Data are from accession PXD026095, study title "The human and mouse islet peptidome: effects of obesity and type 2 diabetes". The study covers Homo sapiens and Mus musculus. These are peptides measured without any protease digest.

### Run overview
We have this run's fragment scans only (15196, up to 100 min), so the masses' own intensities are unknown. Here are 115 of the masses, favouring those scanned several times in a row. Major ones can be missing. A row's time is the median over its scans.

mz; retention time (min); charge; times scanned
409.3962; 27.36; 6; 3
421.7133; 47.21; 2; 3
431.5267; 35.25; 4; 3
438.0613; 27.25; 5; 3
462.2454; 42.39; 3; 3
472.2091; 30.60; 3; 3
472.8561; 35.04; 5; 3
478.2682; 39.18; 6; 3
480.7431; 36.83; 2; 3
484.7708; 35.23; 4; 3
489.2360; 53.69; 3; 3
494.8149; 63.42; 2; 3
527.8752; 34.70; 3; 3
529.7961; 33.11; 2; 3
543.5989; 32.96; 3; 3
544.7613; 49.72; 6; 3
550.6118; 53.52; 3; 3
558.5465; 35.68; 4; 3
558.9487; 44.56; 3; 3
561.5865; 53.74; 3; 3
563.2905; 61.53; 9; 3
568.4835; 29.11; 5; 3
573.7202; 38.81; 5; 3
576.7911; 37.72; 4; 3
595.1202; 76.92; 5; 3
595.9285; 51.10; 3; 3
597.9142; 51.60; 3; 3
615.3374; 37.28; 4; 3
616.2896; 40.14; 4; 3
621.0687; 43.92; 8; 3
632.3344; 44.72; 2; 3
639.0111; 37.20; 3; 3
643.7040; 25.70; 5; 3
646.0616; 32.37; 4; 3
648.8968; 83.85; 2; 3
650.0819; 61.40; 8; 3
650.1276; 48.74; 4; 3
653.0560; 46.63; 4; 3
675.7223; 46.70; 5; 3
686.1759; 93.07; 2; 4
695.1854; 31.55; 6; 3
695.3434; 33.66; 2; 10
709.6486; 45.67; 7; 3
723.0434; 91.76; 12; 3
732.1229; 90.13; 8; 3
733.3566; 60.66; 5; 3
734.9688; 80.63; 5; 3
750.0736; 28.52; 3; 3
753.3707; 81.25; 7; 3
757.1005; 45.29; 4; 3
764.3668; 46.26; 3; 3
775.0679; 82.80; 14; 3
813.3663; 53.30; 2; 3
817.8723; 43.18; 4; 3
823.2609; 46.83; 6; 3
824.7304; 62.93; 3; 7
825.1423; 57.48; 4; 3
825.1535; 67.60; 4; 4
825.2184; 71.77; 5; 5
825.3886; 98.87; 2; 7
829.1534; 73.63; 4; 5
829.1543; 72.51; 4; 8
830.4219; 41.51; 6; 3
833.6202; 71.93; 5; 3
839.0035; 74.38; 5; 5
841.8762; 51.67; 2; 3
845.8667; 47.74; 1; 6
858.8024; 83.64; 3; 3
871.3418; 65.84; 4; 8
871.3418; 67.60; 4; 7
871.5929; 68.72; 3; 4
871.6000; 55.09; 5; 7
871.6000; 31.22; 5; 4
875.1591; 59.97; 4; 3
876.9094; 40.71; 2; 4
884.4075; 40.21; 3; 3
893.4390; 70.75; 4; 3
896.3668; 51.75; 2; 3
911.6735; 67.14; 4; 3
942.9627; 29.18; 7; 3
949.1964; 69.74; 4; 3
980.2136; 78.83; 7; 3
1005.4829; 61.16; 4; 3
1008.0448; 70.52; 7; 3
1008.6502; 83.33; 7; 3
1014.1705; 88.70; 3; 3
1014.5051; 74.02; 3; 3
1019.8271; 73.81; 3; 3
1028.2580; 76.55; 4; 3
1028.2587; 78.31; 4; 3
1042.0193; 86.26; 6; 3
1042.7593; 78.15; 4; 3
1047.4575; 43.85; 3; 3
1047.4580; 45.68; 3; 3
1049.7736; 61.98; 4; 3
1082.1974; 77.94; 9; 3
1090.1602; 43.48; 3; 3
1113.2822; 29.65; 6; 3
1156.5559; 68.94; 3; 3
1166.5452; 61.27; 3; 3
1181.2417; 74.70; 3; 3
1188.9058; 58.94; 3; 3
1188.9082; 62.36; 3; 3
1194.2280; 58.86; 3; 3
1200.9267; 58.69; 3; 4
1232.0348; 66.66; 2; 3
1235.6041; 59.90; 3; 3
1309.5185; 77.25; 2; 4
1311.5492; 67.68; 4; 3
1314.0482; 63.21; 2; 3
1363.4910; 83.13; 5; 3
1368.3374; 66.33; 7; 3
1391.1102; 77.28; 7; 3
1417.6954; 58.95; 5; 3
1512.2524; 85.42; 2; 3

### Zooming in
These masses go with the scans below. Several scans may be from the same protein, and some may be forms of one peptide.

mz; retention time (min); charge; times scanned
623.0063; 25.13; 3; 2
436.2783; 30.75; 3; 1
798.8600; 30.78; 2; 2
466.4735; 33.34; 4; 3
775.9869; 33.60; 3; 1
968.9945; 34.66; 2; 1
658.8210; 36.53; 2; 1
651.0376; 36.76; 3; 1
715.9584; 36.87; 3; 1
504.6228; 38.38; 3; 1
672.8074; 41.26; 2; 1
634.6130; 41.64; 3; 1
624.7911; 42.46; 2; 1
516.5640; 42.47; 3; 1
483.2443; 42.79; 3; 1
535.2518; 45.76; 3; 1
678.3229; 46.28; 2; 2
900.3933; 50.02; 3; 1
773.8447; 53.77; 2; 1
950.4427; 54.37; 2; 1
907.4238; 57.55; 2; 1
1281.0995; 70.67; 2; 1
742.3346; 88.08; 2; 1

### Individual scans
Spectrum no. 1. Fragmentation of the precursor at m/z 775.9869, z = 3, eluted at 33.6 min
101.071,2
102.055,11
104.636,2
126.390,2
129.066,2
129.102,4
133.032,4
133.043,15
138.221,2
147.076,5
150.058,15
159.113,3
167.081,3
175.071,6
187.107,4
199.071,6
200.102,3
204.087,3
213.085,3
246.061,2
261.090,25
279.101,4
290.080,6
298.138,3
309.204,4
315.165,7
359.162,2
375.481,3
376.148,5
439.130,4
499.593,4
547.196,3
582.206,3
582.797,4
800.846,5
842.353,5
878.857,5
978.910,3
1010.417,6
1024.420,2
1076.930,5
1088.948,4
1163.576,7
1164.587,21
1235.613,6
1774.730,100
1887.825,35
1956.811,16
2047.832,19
Fragment matches: 150.058: y1 +M | 279.101: y2 +E | 439.130: y3 +C(cam) | 175.071: b2 +SS | 547.196: b6 | 1774.730: b17 | 1887.825: b18 +L | 2047.832: b19 +C(cam) | 1024.420: b19++ | 1088.948: b20++ +E | 261.090: y2-H2O | 1010.417: y17-H2O++ | 878.857: b17-H2O++ | 147.076: a2 | 290.080: int. C(cam)E | 102.055: imm. E | 133.043: imm. C(cam)
Peptide matches:
1. SSGGEEEEKPRGEASEDLC(cam)EM: 90%

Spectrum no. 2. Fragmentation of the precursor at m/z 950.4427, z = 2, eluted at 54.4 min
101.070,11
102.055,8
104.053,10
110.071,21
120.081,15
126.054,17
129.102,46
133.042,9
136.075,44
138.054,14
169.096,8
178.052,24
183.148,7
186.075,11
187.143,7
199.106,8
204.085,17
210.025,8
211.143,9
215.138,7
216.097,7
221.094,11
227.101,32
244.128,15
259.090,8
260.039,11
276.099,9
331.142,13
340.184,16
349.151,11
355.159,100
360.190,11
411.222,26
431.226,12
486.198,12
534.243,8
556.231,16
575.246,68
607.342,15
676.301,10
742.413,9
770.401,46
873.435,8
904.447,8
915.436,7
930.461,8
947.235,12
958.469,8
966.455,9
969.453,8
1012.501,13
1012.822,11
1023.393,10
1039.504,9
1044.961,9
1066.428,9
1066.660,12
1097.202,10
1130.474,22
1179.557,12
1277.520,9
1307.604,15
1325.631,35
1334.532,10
Fragment matches: 221.094: y2 +MA | 349.151: y3 +Q | 575.246: y5 +PE | 1130.474: y11 | 169.096: b2 +AP | 411.222: b4 +LE | 607.342: b6 +PV | 770.401: b7 +Y | 1039.504: b10 +PGD | 1325.631: b13 +NAT | 331.142: y3-H2O | 742.413: a7 | 340.184: int. PLE | 355.159: int. PEQ | 360.190: int. PVY | 486.198: int. PEQM | 556.231: int. PGDNAT | 101.070: imm. Q | 102.055: imm. E | 104.053: imm. M | 136.075: imm. Y
Peptide matches:
1. APLEPVYPGDNATPEQMA: 99%

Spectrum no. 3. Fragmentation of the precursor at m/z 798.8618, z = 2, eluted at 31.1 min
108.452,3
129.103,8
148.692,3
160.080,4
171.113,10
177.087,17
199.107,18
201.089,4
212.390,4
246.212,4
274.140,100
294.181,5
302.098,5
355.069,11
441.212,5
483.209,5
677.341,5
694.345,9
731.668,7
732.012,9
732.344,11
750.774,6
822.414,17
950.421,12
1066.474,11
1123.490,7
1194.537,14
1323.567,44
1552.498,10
Fragment matches: 177.087: y2 +TG | 274.140: y3 +P | 694.345: b6 | 822.414: b7 +Q | 1066.474: b9 +DE | 1123.490: b10 +G | 1194.537: b11 +A | 1323.567: b12 +E | 171.113: int. PT-CO | 199.107: int. PT | 302.098: int. DEG
Peptide matches:
1. HVQESLQDEGAEPTG: 99%

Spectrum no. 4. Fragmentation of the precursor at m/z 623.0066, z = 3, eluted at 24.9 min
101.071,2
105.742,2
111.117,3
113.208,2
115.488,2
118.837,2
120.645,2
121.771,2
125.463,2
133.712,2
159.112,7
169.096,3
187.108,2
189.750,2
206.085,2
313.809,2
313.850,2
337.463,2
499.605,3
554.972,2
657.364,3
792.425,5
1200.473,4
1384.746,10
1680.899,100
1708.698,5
Fragment matches: 792.425: y15++ | 187.108: b2 +VS | 1680.899: b16 | 169.096: b2-H2O | 159.112: a2
Peptide matches:
1. VSPLKPAPKMTRDTGTAP: 60%

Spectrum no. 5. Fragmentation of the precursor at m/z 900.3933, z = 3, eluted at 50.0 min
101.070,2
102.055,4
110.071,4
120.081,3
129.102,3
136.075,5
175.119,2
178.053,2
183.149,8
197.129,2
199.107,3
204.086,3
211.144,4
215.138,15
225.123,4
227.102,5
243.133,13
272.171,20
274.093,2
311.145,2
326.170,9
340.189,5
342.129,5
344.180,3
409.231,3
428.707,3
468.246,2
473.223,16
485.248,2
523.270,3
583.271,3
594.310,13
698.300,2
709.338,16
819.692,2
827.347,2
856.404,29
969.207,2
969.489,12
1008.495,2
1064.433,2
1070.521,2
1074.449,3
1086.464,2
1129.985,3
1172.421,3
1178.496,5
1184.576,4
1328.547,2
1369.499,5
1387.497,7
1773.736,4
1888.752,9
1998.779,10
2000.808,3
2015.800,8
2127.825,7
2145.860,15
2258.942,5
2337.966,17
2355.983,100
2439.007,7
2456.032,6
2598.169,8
Fragment matches: 175.119: y1 +R | 272.171: y2 +P | 409.231: y3 +H | 523.270: y4 +N | 594.310: y5 +A | 709.338: y6 +D | 856.404: y7 +F | 428.707: y7++ | 969.489: y8 +L | 485.248: y8++ | 1070.521: y9 +T | 1184.576: y10 +N | 1773.736: y15 | 1888.752: y16 +D | 2145.860: y18 +EQ | 2258.942: y19 +L | 1129.985: y19++ | 2355.983: y20 +P | 1178.496: y20++ | 243.133: b2 +EL | 344.180: b3 +T | 1998.779: y17-H2O | 2127.825: y18-H2O | 1064.433: y18-H2O++ | 2337.966: y20-H2O | 2439.007: y21-H2O | 225.123: b2-H2O | 326.170: b3-H2O | 102.055: a1 | 215.138: a2 | 183.149: int. PL-CO | 199.107: int. TP | 211.144: int. PL | 340.189: int. PLE | 468.246: int. PLEQ | 583.271: int. PLEQD | 698.300: int. PLEQDD | 101.070: imm. Q | 110.071: imm. H | 120.081: imm. F
Peptide matches:
1. ELTPLEQDDEDDDNTLFDANHPR: 99%

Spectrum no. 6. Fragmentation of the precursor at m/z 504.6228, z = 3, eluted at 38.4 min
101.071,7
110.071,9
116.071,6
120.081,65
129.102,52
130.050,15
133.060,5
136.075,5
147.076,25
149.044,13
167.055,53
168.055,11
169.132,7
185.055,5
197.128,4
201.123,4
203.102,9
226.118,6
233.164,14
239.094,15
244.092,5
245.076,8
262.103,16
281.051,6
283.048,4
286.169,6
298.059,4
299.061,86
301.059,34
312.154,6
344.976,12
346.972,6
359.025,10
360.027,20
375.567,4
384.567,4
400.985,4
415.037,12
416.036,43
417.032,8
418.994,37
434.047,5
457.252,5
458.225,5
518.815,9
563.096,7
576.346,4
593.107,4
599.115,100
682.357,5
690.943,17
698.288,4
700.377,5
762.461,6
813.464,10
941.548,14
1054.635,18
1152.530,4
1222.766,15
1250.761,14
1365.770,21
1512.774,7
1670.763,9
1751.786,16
Fragment matches: 147.076: y1 +Q | 262.103: y2 +D | 458.225: y4 +PV | 457.252: b4 | 700.377: b7 +AAT | 813.464: b8 +I | 941.548: b9 +K | 1054.635: b10 +L | 576.346: b11++ +P | 1250.761: b12 +V | 1365.770: b13 +D | 130.050: y1-NH3 | 244.092: y2-H2O | 245.076: y2-NH3 | 682.357: b7-H2O | 518.815: b10-H2O++ | 1222.766: a12 | 101.071: imm. Q
Peptide matches:
1. GRKDAATIKLPVDQ: 99%

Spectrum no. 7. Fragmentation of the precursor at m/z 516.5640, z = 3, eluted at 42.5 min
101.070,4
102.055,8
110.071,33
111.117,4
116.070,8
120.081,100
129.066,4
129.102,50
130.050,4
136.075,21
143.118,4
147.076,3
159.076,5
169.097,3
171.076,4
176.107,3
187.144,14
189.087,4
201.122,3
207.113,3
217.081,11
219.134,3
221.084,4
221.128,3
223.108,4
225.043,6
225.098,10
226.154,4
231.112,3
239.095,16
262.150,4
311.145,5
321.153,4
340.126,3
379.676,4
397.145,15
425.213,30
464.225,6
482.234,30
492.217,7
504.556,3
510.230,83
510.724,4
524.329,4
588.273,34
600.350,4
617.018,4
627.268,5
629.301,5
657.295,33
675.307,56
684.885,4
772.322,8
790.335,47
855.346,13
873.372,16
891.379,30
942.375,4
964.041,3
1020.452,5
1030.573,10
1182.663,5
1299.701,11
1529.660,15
Fragment matches: 425.213: y3 +SRY | 588.273: y4 +Y | 675.307: y5 +S | 790.335: y6 +D | 891.379: y7 +T | 225.098: b2 +HS | 340.126: b3 +D | 397.145: b4 +G | 510.230: b5 +I | 657.295: b6 +F | 379.676: b7++ +T | 873.372: b8 +D | 321.153: y2-NH3 | 772.322: y6-H2O | 510.724: y8-H2O++ | 492.217: b5-H2O | 482.234: a5 | 629.301: a6 | 189.087: int. TD-CO | 217.081: int. TD | 110.071: imm. H | 120.081: imm. F | 136.075: imm. Y
Peptide matches:
1. HSDGIFTDSYSRY: 99%

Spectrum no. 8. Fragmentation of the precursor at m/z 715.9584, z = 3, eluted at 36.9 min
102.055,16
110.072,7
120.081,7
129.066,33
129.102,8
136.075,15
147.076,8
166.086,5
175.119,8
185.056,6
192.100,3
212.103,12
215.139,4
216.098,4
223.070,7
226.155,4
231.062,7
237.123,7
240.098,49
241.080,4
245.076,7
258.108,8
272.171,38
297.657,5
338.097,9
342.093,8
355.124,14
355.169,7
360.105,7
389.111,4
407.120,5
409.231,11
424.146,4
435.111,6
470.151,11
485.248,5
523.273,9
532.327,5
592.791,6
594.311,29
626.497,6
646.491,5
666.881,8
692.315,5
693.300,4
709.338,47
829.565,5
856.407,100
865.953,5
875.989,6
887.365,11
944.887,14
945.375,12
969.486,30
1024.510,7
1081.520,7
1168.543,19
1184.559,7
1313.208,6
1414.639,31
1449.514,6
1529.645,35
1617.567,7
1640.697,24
Relative to scan 5, the neutral mass is about 553.30 Da lighter. The peaks in common include that scan's y2, y3, y4, y5, y6, y7, y8 and y8++.
Fragment matches: 175.119: y1 +R | 272.171: y2 +P | 409.231: y3 +H | 523.273: y4 +N | 594.311: y5 +A | 297.657: y5++ | 709.338: y6 +D | 355.169: y6++ | 856.407: y7 +F | 969.486: y8 +L | 485.248: y8++ | 592.791: y10++ +NT | 1414.639: y12 +DD | 1529.645: y13 +D | 887.365: y15++ +DE | 944.887: y16++ +D | 258.108: b2 +EQ | 692.315: y6-NH3 | 1640.697: y14-H2O | 240.098: b2-H2O | 241.080: b2-NH3 | 355.124: b3-H2O | 470.151: b4-H2O | 102.055: a1 | 215.139: int. TL | 216.098: int. NT | 231.062: int. DD | 245.076: int. DE | 342.093: int. DDE-H2O | 360.105: int. DDE | 110.072: imm. H | 120.081: imm. F
Peptide matches:
1. EQDDEDDDNTLFDANHPR: 99%

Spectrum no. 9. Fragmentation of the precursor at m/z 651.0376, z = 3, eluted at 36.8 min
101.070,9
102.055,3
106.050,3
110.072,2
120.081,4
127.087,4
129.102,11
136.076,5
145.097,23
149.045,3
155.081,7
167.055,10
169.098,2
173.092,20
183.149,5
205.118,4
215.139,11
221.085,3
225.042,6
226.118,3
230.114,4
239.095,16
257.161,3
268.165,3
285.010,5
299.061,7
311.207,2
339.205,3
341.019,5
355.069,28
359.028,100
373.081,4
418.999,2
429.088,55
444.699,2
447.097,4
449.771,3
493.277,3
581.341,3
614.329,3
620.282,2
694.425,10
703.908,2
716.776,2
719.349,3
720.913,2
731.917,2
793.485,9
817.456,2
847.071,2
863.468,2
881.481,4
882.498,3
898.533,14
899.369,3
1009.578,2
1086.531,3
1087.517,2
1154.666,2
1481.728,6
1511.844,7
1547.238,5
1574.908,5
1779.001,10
Fragment matches: 106.050: y1 +S | 205.118: y2 +V | 898.533: y9 | 449.771: y9++ | 720.913: y14++ | 1511.844: y15 +A | 1779.001: y18 +GPI | 173.092: b2 +TA | 230.114: b3 +G | 817.456: b17++ | 1009.578: y10-NH3 | 155.081: b2-H2O | 493.277: b6-H2O | 145.097: a2 | 226.118: int. AGP | 257.161: int. AGK | 268.165: int. GPI | 339.205: int. AGPI | 581.341: int. PAGKVQ | 101.070: imm. Q
Peptide matches:
1. TAGPIASAQKQPAGKVQIVS: 90%

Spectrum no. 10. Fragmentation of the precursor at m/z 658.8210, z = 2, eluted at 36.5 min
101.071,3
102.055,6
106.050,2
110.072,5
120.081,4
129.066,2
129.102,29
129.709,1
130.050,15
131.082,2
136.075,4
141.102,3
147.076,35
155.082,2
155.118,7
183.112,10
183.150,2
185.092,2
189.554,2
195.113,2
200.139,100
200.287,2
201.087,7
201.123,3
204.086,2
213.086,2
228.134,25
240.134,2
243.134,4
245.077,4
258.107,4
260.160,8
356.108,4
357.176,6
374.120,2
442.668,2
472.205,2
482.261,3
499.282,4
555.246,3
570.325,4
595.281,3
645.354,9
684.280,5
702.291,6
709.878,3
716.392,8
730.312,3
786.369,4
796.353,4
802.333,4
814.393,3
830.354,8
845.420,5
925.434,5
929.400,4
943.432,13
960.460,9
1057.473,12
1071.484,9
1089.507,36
Fragment matches: 147.076: y1 +Q | 260.160: y2 +I | 645.354: y5 +KEQ | 716.392: y6 +A | 960.460: y8 +DE | 1089.507: y9 +E | 228.134: b2 +NI | 357.176: b3 +E | 472.205: b4 +D | 1057.473: b9 | 129.066: y1-H2O | 130.050: y1-NH3 | 243.134: y2-NH3 | 943.432: y8-NH3 | 1071.484: y9-H2O | 200.139: a2 | 201.087: int. EA | 245.077: int. ED | 258.107: int. EQ | 356.108: int. EDE-H2O | 374.120: int. EDE | 101.071: imm. Q | 102.055: imm. E
Peptide matches:
1. NIEDEAKEQIQ: 98%

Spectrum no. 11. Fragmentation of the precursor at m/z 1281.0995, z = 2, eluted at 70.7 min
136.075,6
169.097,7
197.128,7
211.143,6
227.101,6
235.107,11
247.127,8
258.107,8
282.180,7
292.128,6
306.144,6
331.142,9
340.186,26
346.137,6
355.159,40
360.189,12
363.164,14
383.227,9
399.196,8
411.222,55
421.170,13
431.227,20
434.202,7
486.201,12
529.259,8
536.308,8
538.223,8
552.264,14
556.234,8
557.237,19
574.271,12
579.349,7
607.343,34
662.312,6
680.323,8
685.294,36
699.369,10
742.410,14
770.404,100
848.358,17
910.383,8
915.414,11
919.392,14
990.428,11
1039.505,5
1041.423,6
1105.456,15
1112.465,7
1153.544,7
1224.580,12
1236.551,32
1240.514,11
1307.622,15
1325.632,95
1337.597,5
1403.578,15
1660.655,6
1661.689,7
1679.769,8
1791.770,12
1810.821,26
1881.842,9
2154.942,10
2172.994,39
Compared with scan 2, the neutral mass is about 661.31 Da heavier. Recurring here: scan 2's b2, b4, b6, b7, b10 and b13. Shifted by that mass: that scan's y5 to 1236.551 (y11 here), y11 to 1791.770 (y17 here).
Fragment matches: 247.127: y2 +DL | 552.264: y5 +YAA | 680.323: y6 +Q | 1236.551: y11 | 1337.597: y12 +T | 1791.770: y17 | 169.097: b2 +AP | 282.180: b3 +L | 411.222: b4 +E | 607.343: b6 +PV | 770.404: b7 +Y | 1039.505: b10 +PGD | 1153.544: b11 +N | 1224.580: b12 +A | 1325.632: b13 +T | 1679.769: b16 +PEQ | 1810.821: b17 +M | 2172.994: b20 +AQY | 662.312: y6-H2O | 1307.622: b13-H2O | 383.227: a4 | 579.349: a6 | 742.410: a7 | 197.128: int. PV | 211.143: int. PL | 227.101: int. EP | 235.107: int. YA | 258.107: int. EQ | 292.128: int. QY | 306.144: int. YAA | 331.142: int. QMA | 340.186: int. PLE | 355.159: int. PEQ | 360.189: int. PVY | 363.164: int. AQY | 421.170: int. YAAD | 434.202: int. AQYA | 486.201: int. PEQM | 536.308: int. PLEPV | 556.234: int. PGDNAT | 557.237: int. PEQMA | 685.294: int. PEQMAQ | 699.369: int. PLEPVY | 136.075: imm. Y
Peptide matches:
1. APLEPVYPGDNATPEQMAQYAADL: 99%

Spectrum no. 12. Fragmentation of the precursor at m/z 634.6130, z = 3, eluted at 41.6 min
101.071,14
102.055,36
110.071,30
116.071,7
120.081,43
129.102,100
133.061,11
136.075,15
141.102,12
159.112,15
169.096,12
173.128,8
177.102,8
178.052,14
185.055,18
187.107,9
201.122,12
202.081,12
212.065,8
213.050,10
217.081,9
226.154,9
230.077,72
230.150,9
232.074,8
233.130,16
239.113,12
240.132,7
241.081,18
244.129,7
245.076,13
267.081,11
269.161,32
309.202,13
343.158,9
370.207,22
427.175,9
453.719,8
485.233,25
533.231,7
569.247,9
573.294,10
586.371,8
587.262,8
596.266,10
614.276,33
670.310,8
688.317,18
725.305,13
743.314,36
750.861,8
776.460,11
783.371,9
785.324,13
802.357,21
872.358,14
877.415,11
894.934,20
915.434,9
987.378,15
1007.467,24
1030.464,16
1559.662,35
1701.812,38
Fragment matches: 269.161: y2 +HL | 370.207: y3 +T | 485.233: y4 +D | 614.276: y5 +E | 743.314: y6 +E | 872.358: y7 +E | 987.378: y8 +D | 1559.662: y13 | 230.077: b2 +DN | 343.158: b3 +L | 802.357: b7 | 915.434: b8 +L | 1030.464: b9 +D | 596.266: y5-H2O | 725.305: y6-H2O | 212.065: b2-H2O | 213.050: b2-NH3 | 427.175: b4-NH3 | 670.310: b6-NH3 | 785.324: b7-NH3 | 202.081: a2 | 217.081: int. DT | 230.150: int. TK | 239.113: int. TH | 244.129: int. KD | 245.076: int. DE | 102.055: imm. E | 110.071: imm. H
Peptide matches:
1. DNLTKDDLDEEEDTHL: 99%

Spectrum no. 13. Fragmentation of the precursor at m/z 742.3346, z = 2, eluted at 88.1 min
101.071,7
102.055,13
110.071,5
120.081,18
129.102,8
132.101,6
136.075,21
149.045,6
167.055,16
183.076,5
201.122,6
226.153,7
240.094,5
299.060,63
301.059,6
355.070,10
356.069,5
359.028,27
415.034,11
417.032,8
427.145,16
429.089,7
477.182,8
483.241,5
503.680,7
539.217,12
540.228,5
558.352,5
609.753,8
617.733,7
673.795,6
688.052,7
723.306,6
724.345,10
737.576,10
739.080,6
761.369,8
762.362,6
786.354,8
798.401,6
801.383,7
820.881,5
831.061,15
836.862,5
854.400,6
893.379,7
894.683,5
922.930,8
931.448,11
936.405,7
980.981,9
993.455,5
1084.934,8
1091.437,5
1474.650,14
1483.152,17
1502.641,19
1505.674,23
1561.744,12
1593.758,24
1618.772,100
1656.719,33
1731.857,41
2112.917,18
Fragment matches: none made
Peptide matches: no confident match

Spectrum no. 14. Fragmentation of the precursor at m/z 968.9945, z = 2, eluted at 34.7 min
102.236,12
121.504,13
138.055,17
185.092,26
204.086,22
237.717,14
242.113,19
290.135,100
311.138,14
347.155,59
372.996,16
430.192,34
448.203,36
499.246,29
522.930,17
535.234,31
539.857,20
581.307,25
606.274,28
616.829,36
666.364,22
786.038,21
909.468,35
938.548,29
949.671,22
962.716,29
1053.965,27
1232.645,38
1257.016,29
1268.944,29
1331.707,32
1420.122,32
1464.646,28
Fragment matches: 290.135: y3 +PSS | 347.155: y4 +G | 448.203: y5 +T | 535.234: y6 +S | 606.274: y7 +A | 581.307: b12++ | 1232.645: b13 +A | 616.829: b13++ | 1331.707: b14 +V | 666.364: b14++ | 430.192: y5-H2O | 499.246: b5-H2O | 185.092: int. PS | 242.113: int. GPS
Peptide matches:
1. STQTVAKTTTAAAVASTGPSS: 90%

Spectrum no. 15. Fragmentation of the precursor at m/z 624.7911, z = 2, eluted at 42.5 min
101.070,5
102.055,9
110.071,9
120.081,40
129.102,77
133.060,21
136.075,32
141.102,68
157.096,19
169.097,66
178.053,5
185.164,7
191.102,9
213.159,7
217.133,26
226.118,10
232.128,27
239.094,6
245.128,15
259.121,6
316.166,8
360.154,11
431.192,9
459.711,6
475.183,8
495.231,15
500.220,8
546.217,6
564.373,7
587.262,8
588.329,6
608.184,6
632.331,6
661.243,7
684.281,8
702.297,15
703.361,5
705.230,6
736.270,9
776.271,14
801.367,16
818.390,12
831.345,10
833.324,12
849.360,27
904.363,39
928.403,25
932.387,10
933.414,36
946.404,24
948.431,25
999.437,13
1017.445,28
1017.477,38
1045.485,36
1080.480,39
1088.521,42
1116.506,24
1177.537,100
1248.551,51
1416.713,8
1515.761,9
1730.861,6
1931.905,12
Fragment matches: 133.060: y2 +GG | 232.128: y3 +V | 588.329: y6 +DKI | 703.361: y7 +D | 818.390: y8 +D | 933.414: y9 +D | 1080.480: y10 +F | 1177.537: y11 +P | 169.097: b2 +AP | 316.166: b3 +F | 431.192: b4 +D | 546.217: b5 +D | 661.243: b6 +D | 776.271: b7 +D | 904.363: b8 +K | 1017.445: b9 +I | 801.367: y8-NH3 | 999.437: b9-H2O | 500.220: b9-H2O++ | 141.102: a2 | 129.102: int. VG-CO | 157.096: int. VG | 185.164: int. IV-CO | 213.159: int. IV | 217.133: int. PF-CO | 245.128: int. PF | 360.154: int. PFD | 475.183: int. PFDD | 705.230: int. PFDDDD | 120.081: imm. F
Peptide matches:
1. APFDDDDKIVGG: 99%

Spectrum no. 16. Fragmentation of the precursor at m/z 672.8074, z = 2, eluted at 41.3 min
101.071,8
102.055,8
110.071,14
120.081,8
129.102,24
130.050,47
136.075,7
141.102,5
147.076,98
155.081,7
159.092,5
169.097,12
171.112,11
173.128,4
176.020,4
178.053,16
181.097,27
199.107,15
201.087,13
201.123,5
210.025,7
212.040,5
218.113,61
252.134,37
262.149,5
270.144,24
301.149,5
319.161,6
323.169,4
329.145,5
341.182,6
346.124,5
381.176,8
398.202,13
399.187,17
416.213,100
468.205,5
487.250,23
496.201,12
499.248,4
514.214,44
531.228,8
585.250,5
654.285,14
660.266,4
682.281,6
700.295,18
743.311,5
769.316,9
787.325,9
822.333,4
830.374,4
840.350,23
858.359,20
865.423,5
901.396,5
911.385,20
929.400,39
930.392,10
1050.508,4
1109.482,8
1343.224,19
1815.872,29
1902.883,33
Fragment matches: 147.076: y1 +Q | 218.113: y2 +A | 319.161: y3 +T | 416.213: y4 +P | 487.250: y5 +A | 169.097: b2 +PA | 270.144: b3 +T | 399.187: b4 +E | 514.214: b5 +D | 700.295: b6 +W | 787.325: b7 +S | 858.359: b8 +A | 929.400: b9 +A | 130.050: y1-NH3 | 201.087: y2-NH3 | 301.149: y3-H2O | 398.202: y4-H2O | 252.134: b3-H2O | 381.176: b4-H2O | 496.201: b5-H2O | 682.281: b6-H2O | 769.316: b7-H2O | 840.350: b8-H2O | 911.385: b9-H2O | 1109.482: b11-H2O | 141.102: a2 | 171.112: int. PT-CO | 181.097: int. PT-H2O | 199.107: int. PT | 341.182: int. AAPT | 346.124: int. TED | 101.071: imm. Q | 102.055: imm. E | 159.092: imm. W
Peptide matches:
1. PATEDWSAAPTAQ: 99%

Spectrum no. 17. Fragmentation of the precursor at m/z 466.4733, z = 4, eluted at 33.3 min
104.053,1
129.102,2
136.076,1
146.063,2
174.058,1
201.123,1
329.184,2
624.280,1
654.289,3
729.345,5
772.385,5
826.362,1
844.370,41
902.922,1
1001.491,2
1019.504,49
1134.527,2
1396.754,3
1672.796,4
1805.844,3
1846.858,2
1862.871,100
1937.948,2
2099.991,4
Fragment matches: 624.280: y6 | 1019.504: y10 | 1134.527: y11 +D | 174.058: b1 +(ac)-M | 729.345: b5 | 844.370: b6 +D | 1001.491: y10-H2O | 772.385: y14-H2O++ | 1672.796: y15-NH3 | 826.362: b6-H2O | 146.063: a1 | 1862.871: precursor | 104.053: imm. M
Peptide matches:
1. (ac)-MQRRDDPAARMSRSSG: 90%

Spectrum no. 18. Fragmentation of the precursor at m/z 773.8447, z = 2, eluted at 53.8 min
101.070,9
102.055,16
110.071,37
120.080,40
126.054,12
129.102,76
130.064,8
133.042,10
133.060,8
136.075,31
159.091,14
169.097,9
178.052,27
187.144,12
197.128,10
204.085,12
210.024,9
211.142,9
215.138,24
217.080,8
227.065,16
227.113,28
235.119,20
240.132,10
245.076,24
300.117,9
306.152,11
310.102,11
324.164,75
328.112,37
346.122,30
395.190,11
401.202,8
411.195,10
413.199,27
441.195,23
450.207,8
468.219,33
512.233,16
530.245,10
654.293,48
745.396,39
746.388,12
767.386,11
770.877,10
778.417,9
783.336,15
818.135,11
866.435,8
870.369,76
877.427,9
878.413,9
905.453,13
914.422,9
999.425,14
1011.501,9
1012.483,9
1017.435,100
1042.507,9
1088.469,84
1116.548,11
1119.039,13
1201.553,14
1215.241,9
Fragment matches: 227.113: y2 +HA | 324.164: y3 +P | 411.195: y4 +S | 468.219: y5 +G | 654.293: y6 +W | 783.336: y7 +E | 870.369: y8 +S | 1017.435: y9 +F | 1088.469: y10 +A | 1201.553: y11 +L | 245.076: b2 +ED | 346.122: b3 +T | 530.245: b5 +LA | 306.152: y3-H2O | 450.207: y5-H2O | 999.425: y9-H2O | 227.065: b2-H2O | 328.112: b3-H2O | 441.195: b4-H2O | 512.233: b5-H2O | 102.055: a1 | 217.080: a2 | 187.144: int. TL-CO | 197.128: int. TL-H2O | 215.138: int. TL | 235.119: int. PH | 401.202: int. DTLA | 110.071: imm. H | 120.080: imm. F | 159.091: imm. W
Peptide matches:
1. EDTLAFSEWGSPHA: 99%

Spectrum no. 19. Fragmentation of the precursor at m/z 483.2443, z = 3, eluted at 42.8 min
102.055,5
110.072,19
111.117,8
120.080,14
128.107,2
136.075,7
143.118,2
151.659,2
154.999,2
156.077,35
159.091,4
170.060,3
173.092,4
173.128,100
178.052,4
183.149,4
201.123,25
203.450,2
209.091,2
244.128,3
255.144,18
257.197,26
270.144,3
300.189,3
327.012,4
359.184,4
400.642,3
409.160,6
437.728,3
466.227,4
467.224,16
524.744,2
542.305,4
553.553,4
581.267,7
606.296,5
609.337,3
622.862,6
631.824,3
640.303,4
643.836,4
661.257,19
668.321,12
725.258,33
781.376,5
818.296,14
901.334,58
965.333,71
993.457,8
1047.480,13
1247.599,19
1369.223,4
Fragment matches: 156.077: y1 +H | 255.144: y2 +V | 467.224: y4 +PD | 359.184: y6++ +HL | 1047.480: y10 | 1247.599: y12 +SL | 201.123: b2 +SL | 270.144: b3-H2O | 173.128: a2 | 110.072: imm. H
Peptide matches:
1. SLSLADSGHLPDVH: 90%

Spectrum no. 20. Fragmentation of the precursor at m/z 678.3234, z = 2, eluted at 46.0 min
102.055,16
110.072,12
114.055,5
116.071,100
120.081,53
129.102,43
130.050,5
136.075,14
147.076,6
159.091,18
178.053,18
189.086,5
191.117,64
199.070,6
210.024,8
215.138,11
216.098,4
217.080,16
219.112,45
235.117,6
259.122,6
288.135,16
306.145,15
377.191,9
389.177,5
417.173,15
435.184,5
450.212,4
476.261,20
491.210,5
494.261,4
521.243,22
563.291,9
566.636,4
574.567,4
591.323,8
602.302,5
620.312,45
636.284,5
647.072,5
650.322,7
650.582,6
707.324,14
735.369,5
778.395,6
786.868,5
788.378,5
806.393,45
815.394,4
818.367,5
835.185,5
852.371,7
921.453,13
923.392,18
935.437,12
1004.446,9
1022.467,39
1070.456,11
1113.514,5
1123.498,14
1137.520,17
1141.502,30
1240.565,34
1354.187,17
Fragment matches: 116.071: y1 +P | 215.138: y2 +V | 591.323: y6 | 735.369: y8 +GS | 921.453: y9 +W | 1137.520: y11 +SE | 219.112: b2 +AF | 306.145: b3 +S | 435.184: b4 +E | 1070.456: b10 | 1141.502: b11 +A | 1240.565: b12 +V | 288.135: b3-H2O | 417.173: b4-H2O | 491.210: b9-H2O++ | 1123.498: b11-H2O | 191.117: a2 | 189.086: int. SE-CO | 199.070: int. SE-H2O | 217.080: int. SE | 235.117: int. PH | 377.191: int. PHAA | 476.261: int. PHAAV | 102.055: imm. E | 110.072: imm. H | 120.081: imm. F | 159.091: imm. W
Peptide matches:
1. AFSEWGSPHAAVP: 99%

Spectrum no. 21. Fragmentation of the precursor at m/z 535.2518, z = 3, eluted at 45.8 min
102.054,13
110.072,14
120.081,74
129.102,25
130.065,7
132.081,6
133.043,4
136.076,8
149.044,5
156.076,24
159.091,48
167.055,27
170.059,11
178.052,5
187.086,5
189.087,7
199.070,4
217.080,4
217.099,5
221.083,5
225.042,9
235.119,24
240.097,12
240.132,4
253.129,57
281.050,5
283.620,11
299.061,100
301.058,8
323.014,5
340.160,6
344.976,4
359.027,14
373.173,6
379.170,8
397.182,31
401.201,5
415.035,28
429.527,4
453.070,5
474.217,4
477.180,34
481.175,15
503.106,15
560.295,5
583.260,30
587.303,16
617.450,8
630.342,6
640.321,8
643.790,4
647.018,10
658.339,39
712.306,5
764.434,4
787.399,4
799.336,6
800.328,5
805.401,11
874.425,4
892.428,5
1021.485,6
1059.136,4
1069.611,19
Fragment matches: 156.076: y1 +H | 253.129: y2 +P | 340.160: y3 +S | 397.182: y4 +G | 583.260: y5 +W | 712.306: y6 +E | 799.336: y7 +S | 373.173: b3 +KED | 187.086: b3++ | 474.217: b4 +T | 587.303: b5 +L | 658.339: b6 +A | 805.401: b7 +F | 892.428: b8 +S | 1021.485: b9 +E | 235.119: y2-H2O | 379.170: y4-H2O | 240.132: b2-H2O | 640.321: b6-H2O | 787.399: b7-H2O | 874.425: b8-H2O | 630.342: a6 | 189.087: int. DT-CO | 199.070: int. DT-H2O | 217.080: int. DT | 401.201: int. DTLA | 102.054: imm. E | 110.072: imm. H | 120.081: imm. F | 159.091: imm. W
Peptide matches:
1. KEDTLAFSEWGSPH: 99%

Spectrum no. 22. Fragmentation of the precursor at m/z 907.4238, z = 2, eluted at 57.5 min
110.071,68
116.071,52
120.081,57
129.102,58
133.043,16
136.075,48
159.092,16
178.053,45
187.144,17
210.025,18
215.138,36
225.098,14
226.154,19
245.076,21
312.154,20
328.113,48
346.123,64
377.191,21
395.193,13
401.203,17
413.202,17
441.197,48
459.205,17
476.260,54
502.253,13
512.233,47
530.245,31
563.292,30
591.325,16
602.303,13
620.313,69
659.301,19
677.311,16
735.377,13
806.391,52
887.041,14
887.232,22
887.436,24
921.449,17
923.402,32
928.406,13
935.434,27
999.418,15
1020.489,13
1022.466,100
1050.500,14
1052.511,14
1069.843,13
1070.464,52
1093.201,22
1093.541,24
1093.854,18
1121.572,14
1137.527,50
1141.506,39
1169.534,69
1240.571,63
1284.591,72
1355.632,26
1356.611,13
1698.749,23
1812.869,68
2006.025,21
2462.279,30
Against scan 18, this peptide measures about 267.16 Da heavier. The peaks in common include scan 18's b2, b3 and b5. Moved by the same mass: scan 18's y3 to 591.325 (y6 here), y5 to 735.377 (y8 here), y6 to 921.449 (y9 here), y7 to 1050.500 (y10 here), y8 to 1137.527 (y11 here).
Fragment matches: 116.071: y1 +P | 215.138: y2 +V | 591.325: y6 | 735.377: y8 +GS | 921.449: y9 +W | 1050.500: y10 +E | 1137.527: y11 +S | 1284.591: y12 +F | 1355.632: y13 +A | 245.076: b2 +ED | 346.123: b3 +T | 459.205: b4 +L | 530.245: b5 +A | 677.311: b6 +F | 1698.749: b16 | 328.113: b3-H2O | 441.197: b4-H2O | 512.233: b5-H2O | 659.301: b6-H2O | 377.191: int. PHAA | 401.203: int. DTLA | 476.260: int. PHAAV | 110.071: imm. H | 120.081: imm. F | 159.092: imm. W
Peptide matches:
1. EDTLAFSEWGSPHAAVP: 99%

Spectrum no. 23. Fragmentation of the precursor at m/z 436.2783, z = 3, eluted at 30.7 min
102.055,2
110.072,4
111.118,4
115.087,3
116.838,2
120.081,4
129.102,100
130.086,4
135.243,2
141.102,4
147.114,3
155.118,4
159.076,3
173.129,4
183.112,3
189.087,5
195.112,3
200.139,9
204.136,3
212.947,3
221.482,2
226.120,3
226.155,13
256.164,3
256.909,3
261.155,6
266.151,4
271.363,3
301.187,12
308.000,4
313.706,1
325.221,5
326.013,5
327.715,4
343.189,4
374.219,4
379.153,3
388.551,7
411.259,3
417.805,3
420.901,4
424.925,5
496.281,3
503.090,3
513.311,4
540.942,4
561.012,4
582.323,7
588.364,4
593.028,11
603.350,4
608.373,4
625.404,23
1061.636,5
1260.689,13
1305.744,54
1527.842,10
Fragment matches: 204.136: y2 +KG | 301.187: y3 +P | 625.404: y6 +PKV | 200.139: b2 +KA | 256.164: y5-NH3++ | 608.373: y6-NH3 | 183.112: b2-NH3
Peptide matches:
1. KAAKPSVPKVPKG: 90%

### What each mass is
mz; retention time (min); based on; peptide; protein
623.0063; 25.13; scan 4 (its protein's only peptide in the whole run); VSPLKPAPKMTRDTGTAP (uncertain); COBLL1, if the peptide is right (rests on one peptide)
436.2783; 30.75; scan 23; KAAKPSVPKVPKG; H1-10
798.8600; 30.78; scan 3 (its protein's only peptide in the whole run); HVQESLQDEGAEPTG; EZR (rests on one peptide)
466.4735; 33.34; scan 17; (ac)-MQRRDDPAARMSRSSG; KHDRBS1
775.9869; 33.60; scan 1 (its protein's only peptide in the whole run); SSGGEEEEKPRGEASEDLC(cam)EM; CCAR2 (rests on one peptide)
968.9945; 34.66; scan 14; STQTVAKTTTAAAVASTGPSS; MAP4
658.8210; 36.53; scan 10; NIEDEAKEQIQ; ASPH
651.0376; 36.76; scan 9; TAGPIASAQKQPAGKVQIVS; MAP4
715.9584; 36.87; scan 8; EQDDEDDDNTLFDANHPR; FAM174A
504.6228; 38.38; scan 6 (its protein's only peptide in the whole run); GRKDAATIKLPVDQ; TRIQK (rests on one peptide)
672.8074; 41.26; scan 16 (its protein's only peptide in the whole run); PATEDWSAAPTAQ; RPSA2 (or a close relative) (rests on one peptide)
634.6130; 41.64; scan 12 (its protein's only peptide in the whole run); DNLTKDDLDEEEDTHL; PODXL (rests on one peptide)
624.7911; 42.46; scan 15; APFDDDDKIVGG; PRSS2 (or a close relative)
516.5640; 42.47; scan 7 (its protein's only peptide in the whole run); HSDGIFTDSYSRY; ADCYAP1 (rests on one peptide)
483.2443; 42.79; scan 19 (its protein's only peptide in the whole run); SLSLADSGHLPDVH; PKP3 (rests on one peptide)
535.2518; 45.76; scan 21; KEDTLAFSEWGSPH; PPY
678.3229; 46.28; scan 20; AFSEWGSPHAAVP; PPY
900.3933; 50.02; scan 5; ELTPLEQDDEDDDNTLFDANHPR; FAM174A
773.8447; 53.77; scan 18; EDTLAFSEWGSPHA; PPY
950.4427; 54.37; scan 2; APLEPVYPGDNATPEQMA; PPY
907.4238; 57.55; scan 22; EDTLAFSEWGSPHAAVP; PPY
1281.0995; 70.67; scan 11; APLEPVYPGDNATPEQMAQYAADL; PPY
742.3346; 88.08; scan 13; unassigned; -

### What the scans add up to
- Scans 2, 11, 18, 20, 21 and 22: 6 peptides of Pancreatic polypeptide prohormone (PPY, P01298, Homo sapiens). These scans cover residues 30-53 and 70-87 of its 95 residues.
- Scans 5 and 8: 2 peptides of Membrane protein FAM174A (FAM174A, Q8TBP5, Homo sapiens). These scans cover residues 167-189 of its 190 residues.
- Scans 9 and 14: 2 peptides of Microtubule-associated protein 4 (MAP4, P27816, Homo sapiens). These scans cover residues 803-823 and 977-996 of its 1152 residues.